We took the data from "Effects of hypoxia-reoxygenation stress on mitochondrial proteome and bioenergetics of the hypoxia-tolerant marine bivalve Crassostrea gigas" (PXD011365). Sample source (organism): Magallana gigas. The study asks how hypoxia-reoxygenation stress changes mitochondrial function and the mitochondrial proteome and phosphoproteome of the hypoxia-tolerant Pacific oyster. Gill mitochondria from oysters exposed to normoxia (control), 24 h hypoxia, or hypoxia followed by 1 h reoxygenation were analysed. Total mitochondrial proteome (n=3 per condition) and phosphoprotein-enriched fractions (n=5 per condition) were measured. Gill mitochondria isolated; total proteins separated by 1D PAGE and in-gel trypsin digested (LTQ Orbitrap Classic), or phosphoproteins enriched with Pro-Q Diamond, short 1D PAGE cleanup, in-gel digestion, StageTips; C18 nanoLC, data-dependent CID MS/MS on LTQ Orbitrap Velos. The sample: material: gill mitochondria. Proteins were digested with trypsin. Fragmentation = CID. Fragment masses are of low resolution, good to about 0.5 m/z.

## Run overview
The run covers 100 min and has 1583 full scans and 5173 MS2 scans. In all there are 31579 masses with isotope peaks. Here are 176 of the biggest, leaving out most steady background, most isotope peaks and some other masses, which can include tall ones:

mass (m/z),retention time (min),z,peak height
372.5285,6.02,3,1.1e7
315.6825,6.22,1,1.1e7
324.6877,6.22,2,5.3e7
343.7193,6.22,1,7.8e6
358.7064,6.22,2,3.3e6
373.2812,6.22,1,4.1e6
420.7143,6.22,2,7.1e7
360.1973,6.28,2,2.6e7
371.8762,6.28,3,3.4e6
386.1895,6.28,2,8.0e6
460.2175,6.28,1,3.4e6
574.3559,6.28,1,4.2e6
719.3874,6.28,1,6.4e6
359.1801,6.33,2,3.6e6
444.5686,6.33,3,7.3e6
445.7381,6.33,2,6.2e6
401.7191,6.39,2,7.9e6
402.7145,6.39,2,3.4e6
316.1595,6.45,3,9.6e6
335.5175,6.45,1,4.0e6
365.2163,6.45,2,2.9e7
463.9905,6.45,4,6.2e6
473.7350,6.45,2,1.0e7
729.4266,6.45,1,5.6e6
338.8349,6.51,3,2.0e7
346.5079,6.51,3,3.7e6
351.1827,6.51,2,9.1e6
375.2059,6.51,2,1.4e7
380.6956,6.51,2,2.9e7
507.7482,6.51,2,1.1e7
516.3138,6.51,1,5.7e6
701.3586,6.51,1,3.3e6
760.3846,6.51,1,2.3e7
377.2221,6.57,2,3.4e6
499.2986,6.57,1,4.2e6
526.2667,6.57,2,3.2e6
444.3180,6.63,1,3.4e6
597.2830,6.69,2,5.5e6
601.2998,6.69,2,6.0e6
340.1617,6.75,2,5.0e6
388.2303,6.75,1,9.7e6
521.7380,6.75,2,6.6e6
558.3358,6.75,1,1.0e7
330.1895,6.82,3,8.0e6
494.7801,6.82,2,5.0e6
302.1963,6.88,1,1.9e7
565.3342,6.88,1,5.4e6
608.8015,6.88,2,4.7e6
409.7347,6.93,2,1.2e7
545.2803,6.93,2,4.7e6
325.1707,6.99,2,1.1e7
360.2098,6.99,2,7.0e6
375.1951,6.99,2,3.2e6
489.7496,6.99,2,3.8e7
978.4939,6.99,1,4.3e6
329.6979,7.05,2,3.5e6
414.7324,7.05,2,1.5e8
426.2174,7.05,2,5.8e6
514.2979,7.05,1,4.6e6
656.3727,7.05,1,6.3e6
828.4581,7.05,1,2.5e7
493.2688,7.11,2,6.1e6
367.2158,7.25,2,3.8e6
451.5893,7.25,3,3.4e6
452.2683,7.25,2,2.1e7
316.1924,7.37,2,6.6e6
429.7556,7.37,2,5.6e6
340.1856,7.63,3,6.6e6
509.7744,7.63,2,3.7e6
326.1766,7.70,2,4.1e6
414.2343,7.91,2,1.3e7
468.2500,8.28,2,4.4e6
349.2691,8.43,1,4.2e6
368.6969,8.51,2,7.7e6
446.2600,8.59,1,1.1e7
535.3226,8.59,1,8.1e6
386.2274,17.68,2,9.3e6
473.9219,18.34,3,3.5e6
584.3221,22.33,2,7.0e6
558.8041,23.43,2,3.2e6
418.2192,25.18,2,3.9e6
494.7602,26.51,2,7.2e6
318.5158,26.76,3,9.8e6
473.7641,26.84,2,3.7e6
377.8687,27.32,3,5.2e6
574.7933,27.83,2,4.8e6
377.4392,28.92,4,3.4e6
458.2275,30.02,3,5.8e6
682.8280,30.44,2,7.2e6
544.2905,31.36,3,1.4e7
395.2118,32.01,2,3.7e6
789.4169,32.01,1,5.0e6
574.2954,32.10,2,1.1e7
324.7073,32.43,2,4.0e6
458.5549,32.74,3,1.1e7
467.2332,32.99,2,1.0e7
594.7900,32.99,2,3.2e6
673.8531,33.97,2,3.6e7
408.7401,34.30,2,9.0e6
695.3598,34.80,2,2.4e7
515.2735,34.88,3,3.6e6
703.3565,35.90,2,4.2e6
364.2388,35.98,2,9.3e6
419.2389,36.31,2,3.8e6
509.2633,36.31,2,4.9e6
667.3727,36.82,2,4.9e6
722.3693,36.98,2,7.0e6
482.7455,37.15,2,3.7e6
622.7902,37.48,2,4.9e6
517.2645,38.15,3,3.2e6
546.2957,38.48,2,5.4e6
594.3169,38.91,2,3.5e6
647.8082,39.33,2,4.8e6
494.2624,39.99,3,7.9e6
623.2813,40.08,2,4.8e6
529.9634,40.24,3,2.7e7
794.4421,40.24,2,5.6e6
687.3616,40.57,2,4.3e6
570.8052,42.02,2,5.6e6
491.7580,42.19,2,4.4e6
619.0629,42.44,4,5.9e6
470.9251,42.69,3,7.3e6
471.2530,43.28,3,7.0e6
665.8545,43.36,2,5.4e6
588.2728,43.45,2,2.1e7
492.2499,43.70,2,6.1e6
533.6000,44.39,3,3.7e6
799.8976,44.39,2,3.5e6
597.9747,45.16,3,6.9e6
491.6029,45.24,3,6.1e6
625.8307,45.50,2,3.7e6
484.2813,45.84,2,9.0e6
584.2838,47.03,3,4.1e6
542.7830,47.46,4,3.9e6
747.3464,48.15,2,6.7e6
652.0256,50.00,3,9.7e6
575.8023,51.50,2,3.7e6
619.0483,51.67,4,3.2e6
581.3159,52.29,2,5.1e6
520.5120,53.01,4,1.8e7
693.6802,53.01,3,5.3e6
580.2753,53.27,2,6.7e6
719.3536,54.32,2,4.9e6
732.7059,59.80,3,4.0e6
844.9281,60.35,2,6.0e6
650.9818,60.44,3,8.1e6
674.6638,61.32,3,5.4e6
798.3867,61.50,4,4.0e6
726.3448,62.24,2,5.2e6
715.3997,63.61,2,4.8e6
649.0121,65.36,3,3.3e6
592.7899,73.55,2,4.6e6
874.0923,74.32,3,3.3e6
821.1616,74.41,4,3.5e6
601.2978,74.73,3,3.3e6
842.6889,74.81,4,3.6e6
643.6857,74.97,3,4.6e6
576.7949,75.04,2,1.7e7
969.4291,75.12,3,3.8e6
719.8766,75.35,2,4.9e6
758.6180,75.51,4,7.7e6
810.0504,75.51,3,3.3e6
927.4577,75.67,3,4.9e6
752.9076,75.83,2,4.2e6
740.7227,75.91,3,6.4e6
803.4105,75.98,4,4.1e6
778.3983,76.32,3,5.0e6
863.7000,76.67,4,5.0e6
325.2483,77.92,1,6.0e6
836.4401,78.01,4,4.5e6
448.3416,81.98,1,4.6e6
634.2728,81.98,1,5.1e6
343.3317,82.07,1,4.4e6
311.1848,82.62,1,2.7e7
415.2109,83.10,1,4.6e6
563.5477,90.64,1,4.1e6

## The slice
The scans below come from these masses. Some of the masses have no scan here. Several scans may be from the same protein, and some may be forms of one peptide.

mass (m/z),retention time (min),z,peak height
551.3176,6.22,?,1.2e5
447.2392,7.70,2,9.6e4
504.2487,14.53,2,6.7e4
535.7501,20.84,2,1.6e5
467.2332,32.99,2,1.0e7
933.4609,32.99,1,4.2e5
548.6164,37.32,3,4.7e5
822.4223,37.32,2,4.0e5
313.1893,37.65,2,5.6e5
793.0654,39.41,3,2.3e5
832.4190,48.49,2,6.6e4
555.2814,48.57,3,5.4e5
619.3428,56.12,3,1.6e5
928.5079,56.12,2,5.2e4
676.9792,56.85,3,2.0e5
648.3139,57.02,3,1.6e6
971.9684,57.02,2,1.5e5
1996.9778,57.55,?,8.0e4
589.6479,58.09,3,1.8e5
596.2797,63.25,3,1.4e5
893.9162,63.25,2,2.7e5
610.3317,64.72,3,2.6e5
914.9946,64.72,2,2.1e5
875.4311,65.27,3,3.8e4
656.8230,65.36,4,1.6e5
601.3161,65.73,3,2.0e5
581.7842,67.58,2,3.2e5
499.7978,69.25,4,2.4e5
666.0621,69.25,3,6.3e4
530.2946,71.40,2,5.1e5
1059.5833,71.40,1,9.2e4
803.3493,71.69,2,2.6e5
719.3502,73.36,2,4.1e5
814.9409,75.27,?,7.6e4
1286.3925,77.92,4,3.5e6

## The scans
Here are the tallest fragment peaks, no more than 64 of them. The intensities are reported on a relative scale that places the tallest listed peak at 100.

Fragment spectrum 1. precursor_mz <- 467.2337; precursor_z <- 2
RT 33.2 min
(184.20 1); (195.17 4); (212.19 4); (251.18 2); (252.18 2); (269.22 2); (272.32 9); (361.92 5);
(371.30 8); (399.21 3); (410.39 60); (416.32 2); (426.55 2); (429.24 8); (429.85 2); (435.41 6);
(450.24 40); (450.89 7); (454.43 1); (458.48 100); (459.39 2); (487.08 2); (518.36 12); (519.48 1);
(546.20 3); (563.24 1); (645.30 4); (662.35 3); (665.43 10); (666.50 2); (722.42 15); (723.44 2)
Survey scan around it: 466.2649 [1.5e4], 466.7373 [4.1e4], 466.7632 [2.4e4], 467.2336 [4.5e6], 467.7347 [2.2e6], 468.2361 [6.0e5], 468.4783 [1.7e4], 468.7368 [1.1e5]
Assigned peaks:
mz,ion
458.48,prec-H2O²⁺
410.39,y7²⁺
722.42,y6
518.36,y4
665.43,y5
272.32,y2
371.30,y3
361.92,y6²⁺
212.19,b2
195.17,b2-NH3
645.30,b6-NH3
546.20,b5-NH3
662.35,b6
399.21,b4-NH3
723.44,y6 iso1
416.32,b4
666.50,y5 iso1
269.22,b3
252.18,b3-NH3
251.18,b3-H2O
519.48,y4 iso1
184.20,a2
First choice: NPGFM(+15.99)VPR
How sure: confident
Other contenders: none in contention

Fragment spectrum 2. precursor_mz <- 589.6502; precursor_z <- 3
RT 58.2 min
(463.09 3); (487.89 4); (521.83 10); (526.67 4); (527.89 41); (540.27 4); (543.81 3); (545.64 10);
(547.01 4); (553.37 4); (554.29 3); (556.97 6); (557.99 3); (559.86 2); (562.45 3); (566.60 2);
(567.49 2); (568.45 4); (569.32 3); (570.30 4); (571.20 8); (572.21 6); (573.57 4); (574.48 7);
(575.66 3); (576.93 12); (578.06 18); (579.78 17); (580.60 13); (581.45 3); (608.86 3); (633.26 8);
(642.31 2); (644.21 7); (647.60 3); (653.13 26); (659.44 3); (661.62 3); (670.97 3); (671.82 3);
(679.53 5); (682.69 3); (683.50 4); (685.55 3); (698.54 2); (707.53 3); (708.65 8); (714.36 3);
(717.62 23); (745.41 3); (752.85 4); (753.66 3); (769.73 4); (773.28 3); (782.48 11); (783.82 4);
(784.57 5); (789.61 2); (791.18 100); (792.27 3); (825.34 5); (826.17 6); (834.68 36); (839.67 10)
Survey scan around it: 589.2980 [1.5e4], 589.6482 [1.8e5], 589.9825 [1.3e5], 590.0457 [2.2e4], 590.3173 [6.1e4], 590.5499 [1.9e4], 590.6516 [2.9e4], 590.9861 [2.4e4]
Assigned peaks: none made
First choice: none found

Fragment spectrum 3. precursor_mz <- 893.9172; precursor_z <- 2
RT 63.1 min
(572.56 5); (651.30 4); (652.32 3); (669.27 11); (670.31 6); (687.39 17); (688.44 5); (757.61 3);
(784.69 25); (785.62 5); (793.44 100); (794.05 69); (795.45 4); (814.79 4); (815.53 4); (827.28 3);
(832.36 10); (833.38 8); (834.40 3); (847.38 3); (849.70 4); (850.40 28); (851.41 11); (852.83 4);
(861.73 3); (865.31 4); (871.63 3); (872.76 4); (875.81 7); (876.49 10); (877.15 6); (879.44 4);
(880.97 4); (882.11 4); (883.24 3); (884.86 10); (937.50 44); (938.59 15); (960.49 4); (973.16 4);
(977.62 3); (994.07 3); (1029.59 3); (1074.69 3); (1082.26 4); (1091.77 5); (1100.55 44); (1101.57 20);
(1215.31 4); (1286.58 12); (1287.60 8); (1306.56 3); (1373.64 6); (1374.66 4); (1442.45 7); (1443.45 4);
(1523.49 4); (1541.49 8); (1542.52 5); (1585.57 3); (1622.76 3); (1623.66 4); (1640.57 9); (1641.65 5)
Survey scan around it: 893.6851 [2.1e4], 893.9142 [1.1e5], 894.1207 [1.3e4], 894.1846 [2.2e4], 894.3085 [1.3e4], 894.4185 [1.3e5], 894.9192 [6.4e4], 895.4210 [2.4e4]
Assigned peaks:
mz,ion
793.44,y13²⁺
937.50,y8
1100.55,y9
850.40,y7 or b7
1101.57,y9 iso1
687.39,y6 or b6
938.59,y8 iso1
1286.58,y10
669.27,b6-H2O
832.36,b7-H2O or y7-H2O
884.86,prec-H2O²⁺
1640.57,b14
1287.60,y10 iso1
1442.45,b12
1373.64,y11
1641.65,b14 iso1
1215.31,b10
1374.66,y11 iso1
1443.45,b12 iso1
1623.66,b14-NH3
1523.49,b13-H2O
1622.76,b14-H2O
First choice: SNPDSWYSYDNLVVK
How sure: confident
Other contenders: none in contention

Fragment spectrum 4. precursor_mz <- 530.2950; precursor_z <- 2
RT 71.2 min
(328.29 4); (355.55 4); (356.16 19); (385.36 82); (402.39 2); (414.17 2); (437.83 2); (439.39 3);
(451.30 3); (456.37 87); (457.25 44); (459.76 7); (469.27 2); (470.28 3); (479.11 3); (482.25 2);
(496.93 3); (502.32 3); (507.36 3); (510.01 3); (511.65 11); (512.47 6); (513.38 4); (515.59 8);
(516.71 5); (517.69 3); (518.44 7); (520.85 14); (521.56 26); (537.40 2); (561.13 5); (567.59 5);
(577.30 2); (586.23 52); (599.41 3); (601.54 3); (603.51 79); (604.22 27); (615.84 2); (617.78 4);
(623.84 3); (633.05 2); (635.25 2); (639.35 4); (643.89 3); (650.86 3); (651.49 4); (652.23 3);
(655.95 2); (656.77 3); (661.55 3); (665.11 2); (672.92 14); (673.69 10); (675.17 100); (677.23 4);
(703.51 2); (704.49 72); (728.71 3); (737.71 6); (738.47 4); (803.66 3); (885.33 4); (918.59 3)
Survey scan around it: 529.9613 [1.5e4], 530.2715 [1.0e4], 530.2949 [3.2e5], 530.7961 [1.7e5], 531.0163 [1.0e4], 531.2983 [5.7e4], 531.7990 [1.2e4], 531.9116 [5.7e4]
Assigned peaks:
mz,ion
675.17,b6
456.37,y4
385.36,y3
603.51,y5
704.49,y6
604.22,b5
521.56,prec-H2O²⁺
356.16,b3
328.29,a3
803.66,y7
918.59,y8
First choice: (+42.01)-VDVTFAPLR
How sure: confident
Other contenders: none in contention

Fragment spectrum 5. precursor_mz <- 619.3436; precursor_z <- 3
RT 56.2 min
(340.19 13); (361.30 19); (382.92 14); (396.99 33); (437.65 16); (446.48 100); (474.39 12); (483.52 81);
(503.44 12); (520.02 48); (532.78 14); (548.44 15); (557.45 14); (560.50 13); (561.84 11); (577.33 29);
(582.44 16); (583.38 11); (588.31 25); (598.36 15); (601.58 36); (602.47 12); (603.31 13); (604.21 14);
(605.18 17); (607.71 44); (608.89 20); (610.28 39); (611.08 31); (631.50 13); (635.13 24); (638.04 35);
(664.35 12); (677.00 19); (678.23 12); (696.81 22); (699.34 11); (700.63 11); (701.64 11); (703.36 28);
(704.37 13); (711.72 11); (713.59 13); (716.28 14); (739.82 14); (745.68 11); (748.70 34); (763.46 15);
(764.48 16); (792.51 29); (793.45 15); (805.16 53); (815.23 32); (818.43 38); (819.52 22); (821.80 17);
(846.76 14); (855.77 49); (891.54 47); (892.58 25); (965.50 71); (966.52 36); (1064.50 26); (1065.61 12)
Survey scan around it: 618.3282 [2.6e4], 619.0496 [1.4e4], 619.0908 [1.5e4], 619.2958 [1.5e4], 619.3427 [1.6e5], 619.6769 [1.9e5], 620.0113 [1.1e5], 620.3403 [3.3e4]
Assigned peaks:
mz,ion
446.48,b8²⁺
483.52,y9²⁺
965.50,y9
805.16,b15²⁺
855.77,b16²⁺
520.02,b9²⁺
891.54,b8
818.43,y8
966.52,y9 iso1
638.04,y12²⁺
748.70,b14²⁺
396.99,b7²⁺
815.23,y15²⁺
792.51,b7
577.33,b10²⁺
703.36,y7
1064.50,y10
588.31,y6
892.58,b8 iso1
635.13,b11²⁺
819.52,y8 iso1
361.30,y3
764.48,a7
793.45,b7 iso1
532.78,y10²⁺
340.19,b6²⁺
704.37,y7 iso1
1065.61,y10 iso1
474.39,y4
First choice: KVPEQPLVFDDGGIITK
How sure: confident
Other contenders: none in contention

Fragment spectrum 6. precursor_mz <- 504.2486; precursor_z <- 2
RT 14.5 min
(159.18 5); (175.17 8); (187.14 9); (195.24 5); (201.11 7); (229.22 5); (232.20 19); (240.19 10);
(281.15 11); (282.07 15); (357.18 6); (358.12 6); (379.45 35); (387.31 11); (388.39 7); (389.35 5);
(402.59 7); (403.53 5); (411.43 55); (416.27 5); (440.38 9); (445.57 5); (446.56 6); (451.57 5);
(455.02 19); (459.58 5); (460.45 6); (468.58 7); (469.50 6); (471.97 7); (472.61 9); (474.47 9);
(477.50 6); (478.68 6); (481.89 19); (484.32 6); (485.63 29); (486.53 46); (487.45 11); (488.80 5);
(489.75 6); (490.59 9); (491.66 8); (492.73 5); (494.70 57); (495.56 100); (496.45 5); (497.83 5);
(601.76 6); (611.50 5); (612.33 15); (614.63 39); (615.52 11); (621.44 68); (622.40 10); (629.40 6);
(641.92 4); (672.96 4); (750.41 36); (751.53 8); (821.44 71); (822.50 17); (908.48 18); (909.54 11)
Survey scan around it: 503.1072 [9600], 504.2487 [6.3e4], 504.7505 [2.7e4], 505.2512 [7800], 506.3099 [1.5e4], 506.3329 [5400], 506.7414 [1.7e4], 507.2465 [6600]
Assigned peaks:
mz,ion
495.56,prec-H2O²⁺
821.44,y7
621.44,y5
411.43,y7²⁺
750.41,y6
379.45,y3
232.20,y2
455.02,y8²⁺
908.48,y8
822.50,y7 iso1
612.33,b6-NH3
387.31,b4
909.54,y8 iso1
240.19,b3-H2O
622.40,y5 iso1
187.14,b2
751.53,y6 iso1
175.17,y1
484.32,b5-NH3
629.40,b6
159.18,a2
First choice: VSAENQFGR
How sure: confident
Other contenders: none in contention

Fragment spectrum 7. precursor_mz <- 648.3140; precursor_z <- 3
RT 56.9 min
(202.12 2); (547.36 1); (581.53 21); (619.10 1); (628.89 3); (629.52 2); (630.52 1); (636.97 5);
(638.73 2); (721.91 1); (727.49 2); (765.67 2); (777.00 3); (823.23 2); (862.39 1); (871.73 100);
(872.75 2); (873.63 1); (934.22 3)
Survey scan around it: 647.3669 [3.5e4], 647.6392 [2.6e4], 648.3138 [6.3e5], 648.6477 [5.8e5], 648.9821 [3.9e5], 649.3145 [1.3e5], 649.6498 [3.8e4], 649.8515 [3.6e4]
Assigned peaks:
mz,ion
871.73,y14²⁺
581.53,y14³⁺
628.89,y10²⁺
823.23,y13²⁺
202.12,b2
First choice: SNPDSWYSYDNLVVKR
How sure: fairly confident
Other contenders: none in contention

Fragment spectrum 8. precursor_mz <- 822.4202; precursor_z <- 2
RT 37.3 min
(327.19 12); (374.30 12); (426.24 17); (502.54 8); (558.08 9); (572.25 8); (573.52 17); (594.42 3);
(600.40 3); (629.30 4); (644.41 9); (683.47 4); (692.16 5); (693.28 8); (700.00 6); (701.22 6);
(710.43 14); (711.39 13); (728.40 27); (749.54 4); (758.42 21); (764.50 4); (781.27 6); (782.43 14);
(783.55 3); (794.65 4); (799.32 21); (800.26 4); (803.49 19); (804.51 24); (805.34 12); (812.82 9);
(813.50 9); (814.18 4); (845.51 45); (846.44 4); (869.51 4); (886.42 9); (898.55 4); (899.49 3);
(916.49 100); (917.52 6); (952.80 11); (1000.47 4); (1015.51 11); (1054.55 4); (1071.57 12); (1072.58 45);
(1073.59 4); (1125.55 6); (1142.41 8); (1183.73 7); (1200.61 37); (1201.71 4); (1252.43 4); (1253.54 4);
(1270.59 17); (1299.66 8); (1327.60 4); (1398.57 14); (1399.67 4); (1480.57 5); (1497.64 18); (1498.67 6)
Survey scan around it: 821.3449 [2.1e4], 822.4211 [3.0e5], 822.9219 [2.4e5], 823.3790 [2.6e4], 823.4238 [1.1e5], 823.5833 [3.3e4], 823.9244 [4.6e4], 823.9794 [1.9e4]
Assigned peaks:
mz,ion
916.49,y10
1072.58,y12
845.51,y9
1200.61,y13
728.40,b7
758.42,y8
799.32,b8
1497.64,b16
1270.59,b13
573.52,y6
426.24,b4-H2O
710.43,b7-H2O
1398.57,b15
782.43,b8-NH3
374.30,y4
327.19,b3-H2O
1071.57,b11
1015.51,y11
886.42,b9
644.41,y7
813.50,prec-H2O²⁺
1142.41,b12
1299.66,y14
572.25,b5
1183.73,y13-NH3
917.52,y10 iso1
1125.55,b12-NH3
1498.67,b16 iso1
1000.47,b10
1327.60,b14
846.44,y9 iso1
1201.71,y13 iso1
1073.59,y12 iso1
800.26,b8 iso1
1399.67,b15 iso1
629.30,b6
869.51,b9-NH3
898.55,y10-H2O
783.55,b8-NH3 iso1
First choice: NETVQGVASNAAQGAVK
How sure: confident
Other contenders: none in contention

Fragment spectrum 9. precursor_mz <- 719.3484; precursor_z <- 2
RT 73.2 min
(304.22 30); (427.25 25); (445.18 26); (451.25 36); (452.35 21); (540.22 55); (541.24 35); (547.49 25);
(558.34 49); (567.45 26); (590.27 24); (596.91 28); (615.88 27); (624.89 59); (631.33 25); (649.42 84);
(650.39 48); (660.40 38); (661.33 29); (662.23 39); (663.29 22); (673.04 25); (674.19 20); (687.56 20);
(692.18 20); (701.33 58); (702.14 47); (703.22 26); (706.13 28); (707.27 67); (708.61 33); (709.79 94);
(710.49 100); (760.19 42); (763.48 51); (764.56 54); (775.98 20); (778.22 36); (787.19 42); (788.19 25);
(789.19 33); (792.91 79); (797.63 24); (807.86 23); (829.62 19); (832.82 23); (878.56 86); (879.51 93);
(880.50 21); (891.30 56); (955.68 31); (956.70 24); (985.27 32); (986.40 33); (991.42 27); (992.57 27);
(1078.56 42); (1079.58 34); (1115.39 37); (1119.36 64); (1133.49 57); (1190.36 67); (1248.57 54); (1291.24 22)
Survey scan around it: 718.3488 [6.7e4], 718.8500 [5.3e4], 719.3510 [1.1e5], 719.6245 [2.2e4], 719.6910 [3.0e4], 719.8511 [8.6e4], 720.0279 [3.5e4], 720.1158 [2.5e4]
Assigned peaks:
mz,ion
710.49,prec-H2O²⁺
1190.36,b10
1119.36,b9
624.89,y11²⁺
1133.49,y10
891.30,b7
1248.57,y11
760.19,b6-H2O
660.40,y6
778.22,b6
615.88,y11-H2O²⁺
567.45,y10²⁺
631.33,b5
First choice: (+42.01)-M(+15.99)DPQTFLDIATK
How sure: confident
Other contenders: none in contention

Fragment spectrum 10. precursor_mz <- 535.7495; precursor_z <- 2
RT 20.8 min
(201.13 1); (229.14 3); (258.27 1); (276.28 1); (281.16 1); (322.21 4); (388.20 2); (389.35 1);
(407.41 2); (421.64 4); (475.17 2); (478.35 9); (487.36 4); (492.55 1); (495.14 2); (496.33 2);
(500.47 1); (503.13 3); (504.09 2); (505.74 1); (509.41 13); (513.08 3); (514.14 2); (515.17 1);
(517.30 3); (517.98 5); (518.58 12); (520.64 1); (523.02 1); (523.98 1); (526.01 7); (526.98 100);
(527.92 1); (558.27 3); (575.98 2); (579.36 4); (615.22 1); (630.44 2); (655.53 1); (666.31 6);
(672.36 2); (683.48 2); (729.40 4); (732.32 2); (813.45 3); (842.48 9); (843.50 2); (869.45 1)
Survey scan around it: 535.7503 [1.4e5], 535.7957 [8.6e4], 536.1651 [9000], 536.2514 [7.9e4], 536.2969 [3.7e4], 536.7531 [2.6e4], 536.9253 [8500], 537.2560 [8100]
Assigned peaks:
mz,ion
526.98,prec-H2O²⁺
478.35,y4
666.31,y6
579.36,y5
322.21,y2
813.45,y7
407.41,y7²⁺
732.32,b7-NH3
First choice: QEFSTGVM(+15.99)R
How sure: confident
Other contenders: none in contention

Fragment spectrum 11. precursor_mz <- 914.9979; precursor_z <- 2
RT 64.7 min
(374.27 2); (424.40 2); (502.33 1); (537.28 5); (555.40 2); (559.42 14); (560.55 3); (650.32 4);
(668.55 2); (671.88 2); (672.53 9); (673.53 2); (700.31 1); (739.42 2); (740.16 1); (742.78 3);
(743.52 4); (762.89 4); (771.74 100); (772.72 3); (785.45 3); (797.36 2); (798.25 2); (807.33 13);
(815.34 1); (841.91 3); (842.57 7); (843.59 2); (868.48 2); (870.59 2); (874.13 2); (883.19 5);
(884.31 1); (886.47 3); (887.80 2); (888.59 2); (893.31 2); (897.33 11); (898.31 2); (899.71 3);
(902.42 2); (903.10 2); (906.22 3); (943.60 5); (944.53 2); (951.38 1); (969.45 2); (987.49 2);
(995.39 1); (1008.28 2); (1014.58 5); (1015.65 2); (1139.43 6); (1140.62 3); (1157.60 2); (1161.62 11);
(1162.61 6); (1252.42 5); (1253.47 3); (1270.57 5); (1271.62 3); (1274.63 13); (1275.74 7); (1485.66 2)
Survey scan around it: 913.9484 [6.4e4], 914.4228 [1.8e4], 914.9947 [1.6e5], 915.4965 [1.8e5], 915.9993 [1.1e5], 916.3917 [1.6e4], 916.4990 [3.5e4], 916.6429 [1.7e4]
Assigned peaks:
mz,ion
771.74,y15²⁺
559.42,y5
807.33,y16²⁺
1274.63,y12
1161.62,y11
672.53,y6
1275.74,y12 iso1
842.57,y8
1162.61,y11 iso1
537.28,b6-H2O
943.60,y9
1014.58,y10
1270.57,b13
650.32,b7-H2O
906.22,prec-H2O²⁺
560.55,y5 iso1
1271.62,b13 iso1
785.45,y7
886.47,b9
868.48,b9-H2O
1157.60,b12
843.59,y8 iso1
797.36,b8-H2O
1015.65,y10 iso1
555.40,b6
673.53,y6 iso1
944.53,y9 iso1
374.27,y3
502.33,y4
First choice: ESAPGIIM(+15.99)ATGIIGQNLK
How sure: confident
Other contenders: none in contention

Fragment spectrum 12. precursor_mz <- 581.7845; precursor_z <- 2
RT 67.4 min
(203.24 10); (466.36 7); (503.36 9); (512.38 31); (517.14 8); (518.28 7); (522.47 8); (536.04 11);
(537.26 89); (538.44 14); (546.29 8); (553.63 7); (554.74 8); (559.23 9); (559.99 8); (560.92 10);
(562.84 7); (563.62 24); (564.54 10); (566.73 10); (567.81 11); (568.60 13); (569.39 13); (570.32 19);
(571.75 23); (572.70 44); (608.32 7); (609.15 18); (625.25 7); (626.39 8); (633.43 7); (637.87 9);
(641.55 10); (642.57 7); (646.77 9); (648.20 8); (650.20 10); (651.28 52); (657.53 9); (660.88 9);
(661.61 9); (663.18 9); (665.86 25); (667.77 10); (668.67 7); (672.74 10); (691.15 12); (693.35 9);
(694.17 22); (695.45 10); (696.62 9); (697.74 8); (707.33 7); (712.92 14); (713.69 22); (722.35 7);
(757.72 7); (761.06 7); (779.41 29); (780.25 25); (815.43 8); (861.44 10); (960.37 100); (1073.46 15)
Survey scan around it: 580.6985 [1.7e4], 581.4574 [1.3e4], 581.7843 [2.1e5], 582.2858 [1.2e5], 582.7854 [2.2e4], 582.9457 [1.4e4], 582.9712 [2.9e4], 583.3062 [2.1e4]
Assigned peaks:
mz,ion
960.37,b9
651.28,b6
572.70,prec-H2O²⁺
512.38,y5
1073.46,b10
861.44,b8
203.24,y2
641.55,y6
First choice: GFSDDEPLVIA
How sure: leaning
Other contenders: none in contention

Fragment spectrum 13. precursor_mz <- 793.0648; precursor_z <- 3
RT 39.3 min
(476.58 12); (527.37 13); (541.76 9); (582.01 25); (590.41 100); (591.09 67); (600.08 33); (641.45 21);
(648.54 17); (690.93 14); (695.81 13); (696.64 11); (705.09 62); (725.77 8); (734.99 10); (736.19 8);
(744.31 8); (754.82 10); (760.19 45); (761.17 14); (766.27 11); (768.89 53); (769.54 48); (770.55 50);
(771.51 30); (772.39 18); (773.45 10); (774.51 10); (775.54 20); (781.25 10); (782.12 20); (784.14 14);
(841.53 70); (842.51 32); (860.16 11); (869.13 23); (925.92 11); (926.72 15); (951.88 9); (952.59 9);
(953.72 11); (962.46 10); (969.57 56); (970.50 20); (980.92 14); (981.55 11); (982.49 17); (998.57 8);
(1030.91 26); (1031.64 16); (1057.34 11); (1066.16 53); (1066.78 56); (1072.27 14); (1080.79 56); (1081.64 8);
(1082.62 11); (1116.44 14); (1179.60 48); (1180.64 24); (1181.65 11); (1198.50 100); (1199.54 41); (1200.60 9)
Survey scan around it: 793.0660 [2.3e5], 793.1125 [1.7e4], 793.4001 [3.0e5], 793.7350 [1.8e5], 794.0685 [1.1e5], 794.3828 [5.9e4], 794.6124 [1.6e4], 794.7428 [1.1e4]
Assigned peaks:
mz,ion
590.41,y11²⁺
1198.50,b11
841.53,y8
705.09,b13²⁺
969.57,y9
1080.79,b20²⁺
1066.16,y20²⁺
768.89,b14²⁺
770.55,y7
1179.60,y11
760.19,y21³⁺ or b14-H2O²⁺
1199.54,b11 iso1
600.08,b11²⁺
842.51,y8 iso1
771.51,y7 iso1
1030.91,b19²⁺ or y19²⁺
1180.64,y11 iso1
869.13,b16²⁺
641.45,y6
970.50,y9 iso1
648.54,b12²⁺
982.49,b9
527.37,y5
1082.62,y10
925.92,b17²⁺
952.59,y9-NH3
First choice: VM(+15.99)AVNEHGQSEPLQAENPIVAK
How sure: confident
Other contenders: none in contention

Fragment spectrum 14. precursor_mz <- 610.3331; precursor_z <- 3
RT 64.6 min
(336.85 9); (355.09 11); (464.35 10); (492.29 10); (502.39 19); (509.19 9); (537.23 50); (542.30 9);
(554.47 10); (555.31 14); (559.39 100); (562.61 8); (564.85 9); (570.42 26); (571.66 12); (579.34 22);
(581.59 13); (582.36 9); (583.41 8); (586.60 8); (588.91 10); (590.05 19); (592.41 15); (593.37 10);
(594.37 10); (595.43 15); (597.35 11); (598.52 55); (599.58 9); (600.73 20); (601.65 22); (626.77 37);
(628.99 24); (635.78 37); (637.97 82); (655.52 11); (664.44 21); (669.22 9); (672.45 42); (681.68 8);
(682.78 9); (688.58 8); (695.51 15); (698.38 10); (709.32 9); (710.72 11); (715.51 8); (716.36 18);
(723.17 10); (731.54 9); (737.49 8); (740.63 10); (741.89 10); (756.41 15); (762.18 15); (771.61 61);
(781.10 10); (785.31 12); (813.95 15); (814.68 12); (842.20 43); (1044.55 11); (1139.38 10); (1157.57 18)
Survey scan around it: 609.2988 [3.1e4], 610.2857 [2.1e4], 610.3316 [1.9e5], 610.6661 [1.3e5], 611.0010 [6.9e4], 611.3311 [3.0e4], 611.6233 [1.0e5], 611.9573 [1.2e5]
Same neutral mass as scan 11, in a different charge state and at about the same time. Recurring here: that scan's b6, b12, y4, y5, y6 and y15²⁺.
Assigned peaks:
mz,ion
559.39,y5
637.97,y12²⁺
771.61,y15²⁺
537.23,b6-H2O
842.20,b17²⁺
672.45,y6
635.78,b13²⁺
626.77,b13-H2O²⁺
579.34,b12²⁺
664.44,b14²⁺
502.39,y4
1157.57,b12
555.31,b6
581.59,y11²⁺
785.31,b16²⁺ or y7
655.52,b14-H2O²⁺ or y6-NH3
1044.55,b11
723.17,y14²⁺
336.85,y6²⁺
542.30,y5-NH3
First choice: ESAPGIIM(+15.99)ATGIIGQNLK
How sure: confident
Other contenders: none in contention

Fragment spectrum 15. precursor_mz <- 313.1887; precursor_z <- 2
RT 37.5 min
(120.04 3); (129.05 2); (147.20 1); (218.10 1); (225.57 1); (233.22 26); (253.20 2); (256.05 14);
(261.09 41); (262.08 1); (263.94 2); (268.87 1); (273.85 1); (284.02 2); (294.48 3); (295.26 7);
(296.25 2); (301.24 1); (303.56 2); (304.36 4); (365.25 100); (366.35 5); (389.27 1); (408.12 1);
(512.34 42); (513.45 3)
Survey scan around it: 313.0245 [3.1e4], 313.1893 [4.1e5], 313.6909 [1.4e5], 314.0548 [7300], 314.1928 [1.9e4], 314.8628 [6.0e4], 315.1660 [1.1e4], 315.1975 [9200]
Assigned peaks: none made
First choice: none found

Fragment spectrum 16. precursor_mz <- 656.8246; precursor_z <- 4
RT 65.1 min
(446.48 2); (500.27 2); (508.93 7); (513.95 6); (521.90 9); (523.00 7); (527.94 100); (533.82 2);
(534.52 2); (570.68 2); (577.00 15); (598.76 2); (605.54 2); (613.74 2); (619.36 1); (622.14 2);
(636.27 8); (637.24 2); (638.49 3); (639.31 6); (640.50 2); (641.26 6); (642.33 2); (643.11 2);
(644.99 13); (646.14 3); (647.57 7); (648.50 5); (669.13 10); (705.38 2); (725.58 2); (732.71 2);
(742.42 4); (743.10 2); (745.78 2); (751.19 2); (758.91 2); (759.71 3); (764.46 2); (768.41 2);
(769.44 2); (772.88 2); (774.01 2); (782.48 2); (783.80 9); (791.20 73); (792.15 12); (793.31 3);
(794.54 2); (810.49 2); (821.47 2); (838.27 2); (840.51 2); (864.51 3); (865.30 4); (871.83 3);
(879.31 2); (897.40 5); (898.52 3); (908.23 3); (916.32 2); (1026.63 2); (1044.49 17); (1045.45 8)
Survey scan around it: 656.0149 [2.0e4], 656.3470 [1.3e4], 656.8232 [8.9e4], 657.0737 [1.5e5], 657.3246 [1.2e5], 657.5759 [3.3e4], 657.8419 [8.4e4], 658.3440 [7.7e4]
Assigned peaks:
mz,ion
527.94,y14³⁺
791.20,y14²⁺
1044.49,b8
577.00,y15³⁺
644.99,b10²⁺
669.13,y12²⁺
521.90,y14-H2O³⁺ or y14-NH3³⁺
783.80,y20³⁺
1045.45,b8 iso1
636.27,y6
897.40,b7
742.42,y13²⁺
898.52,b7 iso1
810.49,b6
637.24,y6 iso1
First choice: LYKEEFSFPM(+15.99)PIFVEDHPGTPK
How sure: fairly confident
Other contenders: none in contention

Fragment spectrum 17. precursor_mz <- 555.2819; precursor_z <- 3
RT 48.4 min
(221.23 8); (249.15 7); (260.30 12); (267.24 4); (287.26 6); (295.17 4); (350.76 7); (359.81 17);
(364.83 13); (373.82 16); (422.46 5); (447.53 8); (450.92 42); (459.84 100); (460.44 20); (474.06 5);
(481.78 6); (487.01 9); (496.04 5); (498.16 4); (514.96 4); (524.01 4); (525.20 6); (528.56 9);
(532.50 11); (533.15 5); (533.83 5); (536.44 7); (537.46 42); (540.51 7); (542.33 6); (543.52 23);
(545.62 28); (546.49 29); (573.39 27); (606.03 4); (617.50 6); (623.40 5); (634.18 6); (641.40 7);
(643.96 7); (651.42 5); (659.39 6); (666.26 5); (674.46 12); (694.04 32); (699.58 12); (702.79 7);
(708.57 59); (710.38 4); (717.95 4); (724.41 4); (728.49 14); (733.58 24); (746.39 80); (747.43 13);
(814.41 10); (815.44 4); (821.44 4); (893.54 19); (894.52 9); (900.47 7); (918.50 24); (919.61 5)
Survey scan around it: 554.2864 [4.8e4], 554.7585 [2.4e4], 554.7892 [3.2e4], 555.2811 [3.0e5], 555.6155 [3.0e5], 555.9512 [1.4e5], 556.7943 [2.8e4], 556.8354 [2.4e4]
Assigned peaks:
mz,ion
459.84,y8²⁺
746.39,b7
708.57,y13²⁺
450.92,y8-H2O²⁺
537.46,b10-H2O²⁺
694.04,b13-H2O²⁺
546.49,b10²⁺
573.39,y5
918.50,y8
373.82,b7²⁺
747.43,b7 iso1
364.83,b7-H2O²⁺
260.30,y2
699.58,y13-H2O²⁺
674.46,y6
487.01,b9-H2O²⁺
221.23,a2
249.15,b2
287.26,y5²⁺
542.33,b5-H2O
422.46,b8²⁺
919.61,y8 iso1
821.44,y7
First choice: TFSSHSVPFTPTDLK
How sure: fairly confident
Other contenders: none in contention

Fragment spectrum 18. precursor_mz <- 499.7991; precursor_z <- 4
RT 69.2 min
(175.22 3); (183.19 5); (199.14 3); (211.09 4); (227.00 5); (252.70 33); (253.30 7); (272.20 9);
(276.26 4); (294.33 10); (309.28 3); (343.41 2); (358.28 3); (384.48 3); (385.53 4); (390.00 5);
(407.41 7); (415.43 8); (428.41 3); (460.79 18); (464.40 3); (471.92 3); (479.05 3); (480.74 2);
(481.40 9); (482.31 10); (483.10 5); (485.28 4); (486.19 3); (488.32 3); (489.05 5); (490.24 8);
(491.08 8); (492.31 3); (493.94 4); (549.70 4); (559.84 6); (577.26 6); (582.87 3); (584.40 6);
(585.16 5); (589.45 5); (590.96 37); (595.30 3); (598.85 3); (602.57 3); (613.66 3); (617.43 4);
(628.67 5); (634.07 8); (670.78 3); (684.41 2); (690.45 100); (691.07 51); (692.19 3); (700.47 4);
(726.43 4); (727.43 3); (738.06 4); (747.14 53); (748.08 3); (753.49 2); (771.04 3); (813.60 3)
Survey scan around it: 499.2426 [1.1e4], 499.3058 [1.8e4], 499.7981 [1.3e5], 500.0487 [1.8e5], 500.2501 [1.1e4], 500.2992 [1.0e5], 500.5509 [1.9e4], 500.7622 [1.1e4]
Assigned peaks:
mz,ion
690.45,b12²⁺
747.14,b13²⁺
590.96,y15³⁺
252.70,y4²⁺
294.33,y2
415.43,y7²⁺
407.41,y3
617.43,y5
First choice: IIILKDIKDDPDIPIFK
How sure: fairly confident
Other contenders: none in contention

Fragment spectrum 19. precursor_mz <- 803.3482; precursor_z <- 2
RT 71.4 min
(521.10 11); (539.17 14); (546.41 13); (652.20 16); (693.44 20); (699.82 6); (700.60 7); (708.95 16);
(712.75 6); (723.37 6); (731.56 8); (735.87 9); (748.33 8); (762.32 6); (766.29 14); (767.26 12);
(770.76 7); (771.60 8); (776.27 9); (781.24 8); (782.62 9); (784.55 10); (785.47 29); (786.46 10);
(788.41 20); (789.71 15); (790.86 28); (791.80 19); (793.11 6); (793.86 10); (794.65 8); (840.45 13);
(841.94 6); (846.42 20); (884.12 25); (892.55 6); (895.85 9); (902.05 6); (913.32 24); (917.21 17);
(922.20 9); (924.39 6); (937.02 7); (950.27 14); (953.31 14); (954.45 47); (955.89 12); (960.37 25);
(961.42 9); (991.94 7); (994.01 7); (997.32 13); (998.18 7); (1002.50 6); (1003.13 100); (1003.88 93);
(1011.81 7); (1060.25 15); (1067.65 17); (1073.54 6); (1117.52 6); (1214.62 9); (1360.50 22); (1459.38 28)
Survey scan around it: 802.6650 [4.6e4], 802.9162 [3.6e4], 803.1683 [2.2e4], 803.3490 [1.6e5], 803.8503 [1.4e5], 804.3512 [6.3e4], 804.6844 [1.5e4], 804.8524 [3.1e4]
Assigned peaks:
mz,ion
954.45,y8
913.32,b7
1360.50,b11
693.44,y6
1067.65,y9
708.95,y12²⁺
652.20,b5
1060.25,b8
766.29,b6
539.17,b4
546.41,y5
840.45,y7
521.10,b4-H2O
1214.62,y10
748.33,b6-H2O
1117.52,b9
699.82,y12-H2O²⁺
First choice: (+42.01)-M(+15.99)DSFLNM(+15.99)FGNEVK
How sure: confident
Other contenders: none in contention

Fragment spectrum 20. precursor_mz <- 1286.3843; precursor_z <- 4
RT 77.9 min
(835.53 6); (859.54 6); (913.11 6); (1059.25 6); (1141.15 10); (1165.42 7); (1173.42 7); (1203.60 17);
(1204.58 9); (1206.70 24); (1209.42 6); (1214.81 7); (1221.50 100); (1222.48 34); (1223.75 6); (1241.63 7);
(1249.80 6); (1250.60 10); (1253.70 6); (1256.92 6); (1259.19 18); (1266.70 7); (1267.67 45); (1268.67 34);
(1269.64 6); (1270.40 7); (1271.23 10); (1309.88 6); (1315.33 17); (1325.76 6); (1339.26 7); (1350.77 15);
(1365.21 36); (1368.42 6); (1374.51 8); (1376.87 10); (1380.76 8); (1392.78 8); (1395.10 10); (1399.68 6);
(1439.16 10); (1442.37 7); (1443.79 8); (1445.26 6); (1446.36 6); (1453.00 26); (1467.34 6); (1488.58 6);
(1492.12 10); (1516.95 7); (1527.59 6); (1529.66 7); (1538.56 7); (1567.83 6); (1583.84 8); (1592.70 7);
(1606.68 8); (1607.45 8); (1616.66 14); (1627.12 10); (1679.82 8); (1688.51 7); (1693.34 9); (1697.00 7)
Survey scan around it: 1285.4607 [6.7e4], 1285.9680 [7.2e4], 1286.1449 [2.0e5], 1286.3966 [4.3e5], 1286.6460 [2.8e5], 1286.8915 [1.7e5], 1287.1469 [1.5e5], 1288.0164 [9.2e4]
Assigned peaks: none made
First choice: no peptide assigned

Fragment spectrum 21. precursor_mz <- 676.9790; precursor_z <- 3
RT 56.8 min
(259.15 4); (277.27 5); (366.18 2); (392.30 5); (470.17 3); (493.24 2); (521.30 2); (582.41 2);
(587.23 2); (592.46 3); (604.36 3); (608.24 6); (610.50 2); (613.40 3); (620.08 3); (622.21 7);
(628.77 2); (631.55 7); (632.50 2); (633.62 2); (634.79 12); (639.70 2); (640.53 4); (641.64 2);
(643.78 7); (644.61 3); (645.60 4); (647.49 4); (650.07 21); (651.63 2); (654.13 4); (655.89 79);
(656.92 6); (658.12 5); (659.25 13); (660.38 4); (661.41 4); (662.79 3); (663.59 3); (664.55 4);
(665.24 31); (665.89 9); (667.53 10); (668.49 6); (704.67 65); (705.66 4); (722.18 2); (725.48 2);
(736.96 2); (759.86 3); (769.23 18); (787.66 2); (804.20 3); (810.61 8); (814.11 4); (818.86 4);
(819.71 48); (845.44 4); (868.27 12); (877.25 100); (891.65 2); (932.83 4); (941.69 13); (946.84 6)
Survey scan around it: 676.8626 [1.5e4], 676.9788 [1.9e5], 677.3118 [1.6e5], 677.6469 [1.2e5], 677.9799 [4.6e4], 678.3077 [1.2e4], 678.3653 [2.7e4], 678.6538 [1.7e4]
Assigned peaks:
mz,ion
877.25,y15²⁺
655.89,y11²⁺
704.67,y12²⁺
819.71,y14²⁺
769.23,y13²⁺
941.69,y16²⁺
868.27,y15-H2O²⁺
277.27,b2
392.30,b3
592.46,y5
604.36,b5-H2O
582.41,y10²⁺
521.30,y4
493.24,b4
First choice: M(+15.99)EDTEPFSEELLAAM(+15.99)KR
How sure: confident
Other contenders: none in contention

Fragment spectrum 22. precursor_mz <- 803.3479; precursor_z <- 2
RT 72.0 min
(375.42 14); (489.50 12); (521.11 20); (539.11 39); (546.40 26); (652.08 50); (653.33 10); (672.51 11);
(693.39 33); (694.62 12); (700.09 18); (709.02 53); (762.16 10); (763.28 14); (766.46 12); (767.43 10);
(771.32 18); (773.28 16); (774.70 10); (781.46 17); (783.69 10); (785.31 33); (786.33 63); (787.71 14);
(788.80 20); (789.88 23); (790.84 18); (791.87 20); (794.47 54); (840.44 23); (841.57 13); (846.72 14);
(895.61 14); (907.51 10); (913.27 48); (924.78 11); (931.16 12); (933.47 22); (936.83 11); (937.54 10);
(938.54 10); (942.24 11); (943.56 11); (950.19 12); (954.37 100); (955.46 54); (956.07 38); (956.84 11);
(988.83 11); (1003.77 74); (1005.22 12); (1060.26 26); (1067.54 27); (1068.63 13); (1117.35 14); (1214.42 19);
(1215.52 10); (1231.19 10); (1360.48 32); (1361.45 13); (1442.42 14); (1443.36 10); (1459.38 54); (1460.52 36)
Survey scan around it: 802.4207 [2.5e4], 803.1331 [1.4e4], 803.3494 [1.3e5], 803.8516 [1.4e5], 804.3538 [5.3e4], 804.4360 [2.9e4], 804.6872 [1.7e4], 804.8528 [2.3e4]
Same precursor as scan 19. Shared peaks include scan 19's b9, b11, y5, y6, y7, y8, y9 and y12²⁺.
Assigned peaks:
mz,ion
954.37,y8
794.47,prec-H2O²⁺
955.46,y8 iso1
1459.38,b12
709.02,y12²⁺
652.08,b5
913.27,b7
539.11,b4
1460.52,b12 iso1
693.39,y6
1360.48,b11
1067.54,y9
1060.26,b8
546.40,y5
840.44,y7
521.11,b4-H2O
1214.42,y10 or b10-NH3
1442.42,b12-NH3
1117.35,b9
841.57,y7 iso1
1068.63,y9 iso1
1361.45,b11 iso1
1443.36,b12-NH3 iso1
First choice: (+42.01)-M(+15.99)DSFLNM(+15.99)FGNEVK
How sure: confident
Other contenders: none in contention

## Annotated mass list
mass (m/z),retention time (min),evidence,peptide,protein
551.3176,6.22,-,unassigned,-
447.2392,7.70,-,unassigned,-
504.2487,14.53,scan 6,VSAENQFGR,Titin (A0A8W8N7M5)
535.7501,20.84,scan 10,QEFSTGVM(+15.99)R,Secretory carrier-associated membrane protein (K1QR61)
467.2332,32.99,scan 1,NPGFM(+15.99)VPR,Uncharacterized protein (A0A8W8IAP3)
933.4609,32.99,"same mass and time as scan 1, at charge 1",NPGFM(+15.99)VPR,Uncharacterized protein (A0A8W8IAP3)
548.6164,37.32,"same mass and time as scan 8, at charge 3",NETVQGVASNAAQGAVK,Secretory carrier-associated membrane protein (K1QR61)
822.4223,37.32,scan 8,NETVQGVASNAAQGAVK,Secretory carrier-associated membrane protein (K1QR61)
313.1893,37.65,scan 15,unassigned,-
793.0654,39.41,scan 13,VM(+15.99)AVNEHGQSEPLQAENPIVAK,Titin (A0A8W8N7M5)
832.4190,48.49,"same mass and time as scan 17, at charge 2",TFSSHSVPFTPTDLK,Sortilin-related receptor (K1QXA9)
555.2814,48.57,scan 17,TFSSHSVPFTPTDLK,Sortilin-related receptor (K1QXA9)
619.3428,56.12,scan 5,KVPEQPLVFDDGGIITK,Sortilin-related receptor (K1QXA9)
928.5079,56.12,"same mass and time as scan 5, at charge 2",KVPEQPLVFDDGGIITK,Sortilin-related receptor (K1QXA9)
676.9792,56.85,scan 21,M(+15.99)EDTEPFSEELLAAM(+15.99)KR,Guanine nucleotide-binding protein G(O) subunit alpha (K1R2S6)
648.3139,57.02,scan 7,SNPDSWYSYDNLVVKR,Uncharacterized protein (A0A8W8IAP3)
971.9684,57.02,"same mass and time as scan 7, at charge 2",SNPDSWYSYDNLVVKR,Uncharacterized protein (A0A8W8IAP3)
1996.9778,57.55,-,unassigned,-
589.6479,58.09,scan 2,unassigned,-
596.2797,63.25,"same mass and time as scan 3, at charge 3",SNPDSWYSYDNLVVK,Uncharacterized protein (A0A8W8IAP3)
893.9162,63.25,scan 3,SNPDSWYSYDNLVVK,Uncharacterized protein (A0A8W8IAP3)
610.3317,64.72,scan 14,ESAPGIIM(+15.99)ATGIIGQNLK,Sortilin-related receptor (K1QXA9)
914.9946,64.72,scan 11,ESAPGIIM(+15.99)ATGIIGQNLK,Sortilin-related receptor (K1QXA9)
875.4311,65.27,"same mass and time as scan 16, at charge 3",LYKEEFSFPM(+15.99)PIFVEDHPGTPK,U2 snRNP-associated SURP motif-containing protein (K1QKS9)
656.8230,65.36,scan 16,LYKEEFSFPM(+15.99)PIFVEDHPGTPK,U2 snRNP-associated SURP motif-containing protein (K1QKS9)
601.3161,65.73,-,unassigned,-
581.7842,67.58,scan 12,GFSDDEPLVIA (uncertain),"Sortilin-related receptor (K1QXA9), if the peptide is right"
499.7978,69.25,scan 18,IIILKDIKDDPDIPIFK,U2 snRNP-associated SURP motif-containing protein (K1QKS9)
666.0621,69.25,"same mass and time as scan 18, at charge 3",IIILKDIKDDPDIPIFK,U2 snRNP-associated SURP motif-containing protein (K1QKS9)
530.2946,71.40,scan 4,(+42.01)-VDVTFAPLR,PRA1 family protein (K1Q8N8)
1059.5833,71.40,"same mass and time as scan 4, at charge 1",(+42.01)-VDVTFAPLR,PRA1 family protein (K1Q8N8)
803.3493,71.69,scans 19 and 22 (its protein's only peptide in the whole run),(+42.01)-M(+15.99)DSFLNM(+15.99)FGNEVK,Transmembrane BAX inhibitor motif-containing protein 4 (A0A8W8LM38) (rests on one peptide)
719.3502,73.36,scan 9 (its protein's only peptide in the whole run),(+42.01)-M(+15.99)DPQTFLDIATK,Trimeric intracellular cation channel type B (K1QVR4) (rests on one peptide)
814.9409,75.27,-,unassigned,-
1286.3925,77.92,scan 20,unassigned,-

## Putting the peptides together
- Scans 1, 3 and 7: 3 peptides of Uncharacterized protein (A0A8W8IAP3, Magallana gigas). These scans cover residues 26-49 of its 100 residues.
- Scans 5, 11, 14 and 17: 3 peptides of Sortilin-related receptor (CGI_10011205, K1QXA9, Magallana gigas). These scans cover residues 184-198, 458-475 and 1575-1591 of its 2085 residues. Scan 12 may belong here too.
- Scans 6 and 13: 2 peptides of Titin (A0A8W8N7M5, Magallana gigas). These scans cover residues 1704-1712 and 2195-2216 of its 3587 residues.
- Scans 8 and 10: 2 peptides of Secretory carrier-associated membrane protein (CGI_10019241, K1QR61, Magallana gigas). These scans cover residues 371-396 of its 408 residues.
- Scans 16 and 18: 2 peptides of U2 snRNP-associated SURP motif-containing protein (CGI_10025795, K1QKS9, Magallana gigas). These scans cover residues 2113-2129 and 2394-2415 of its 2718 residues.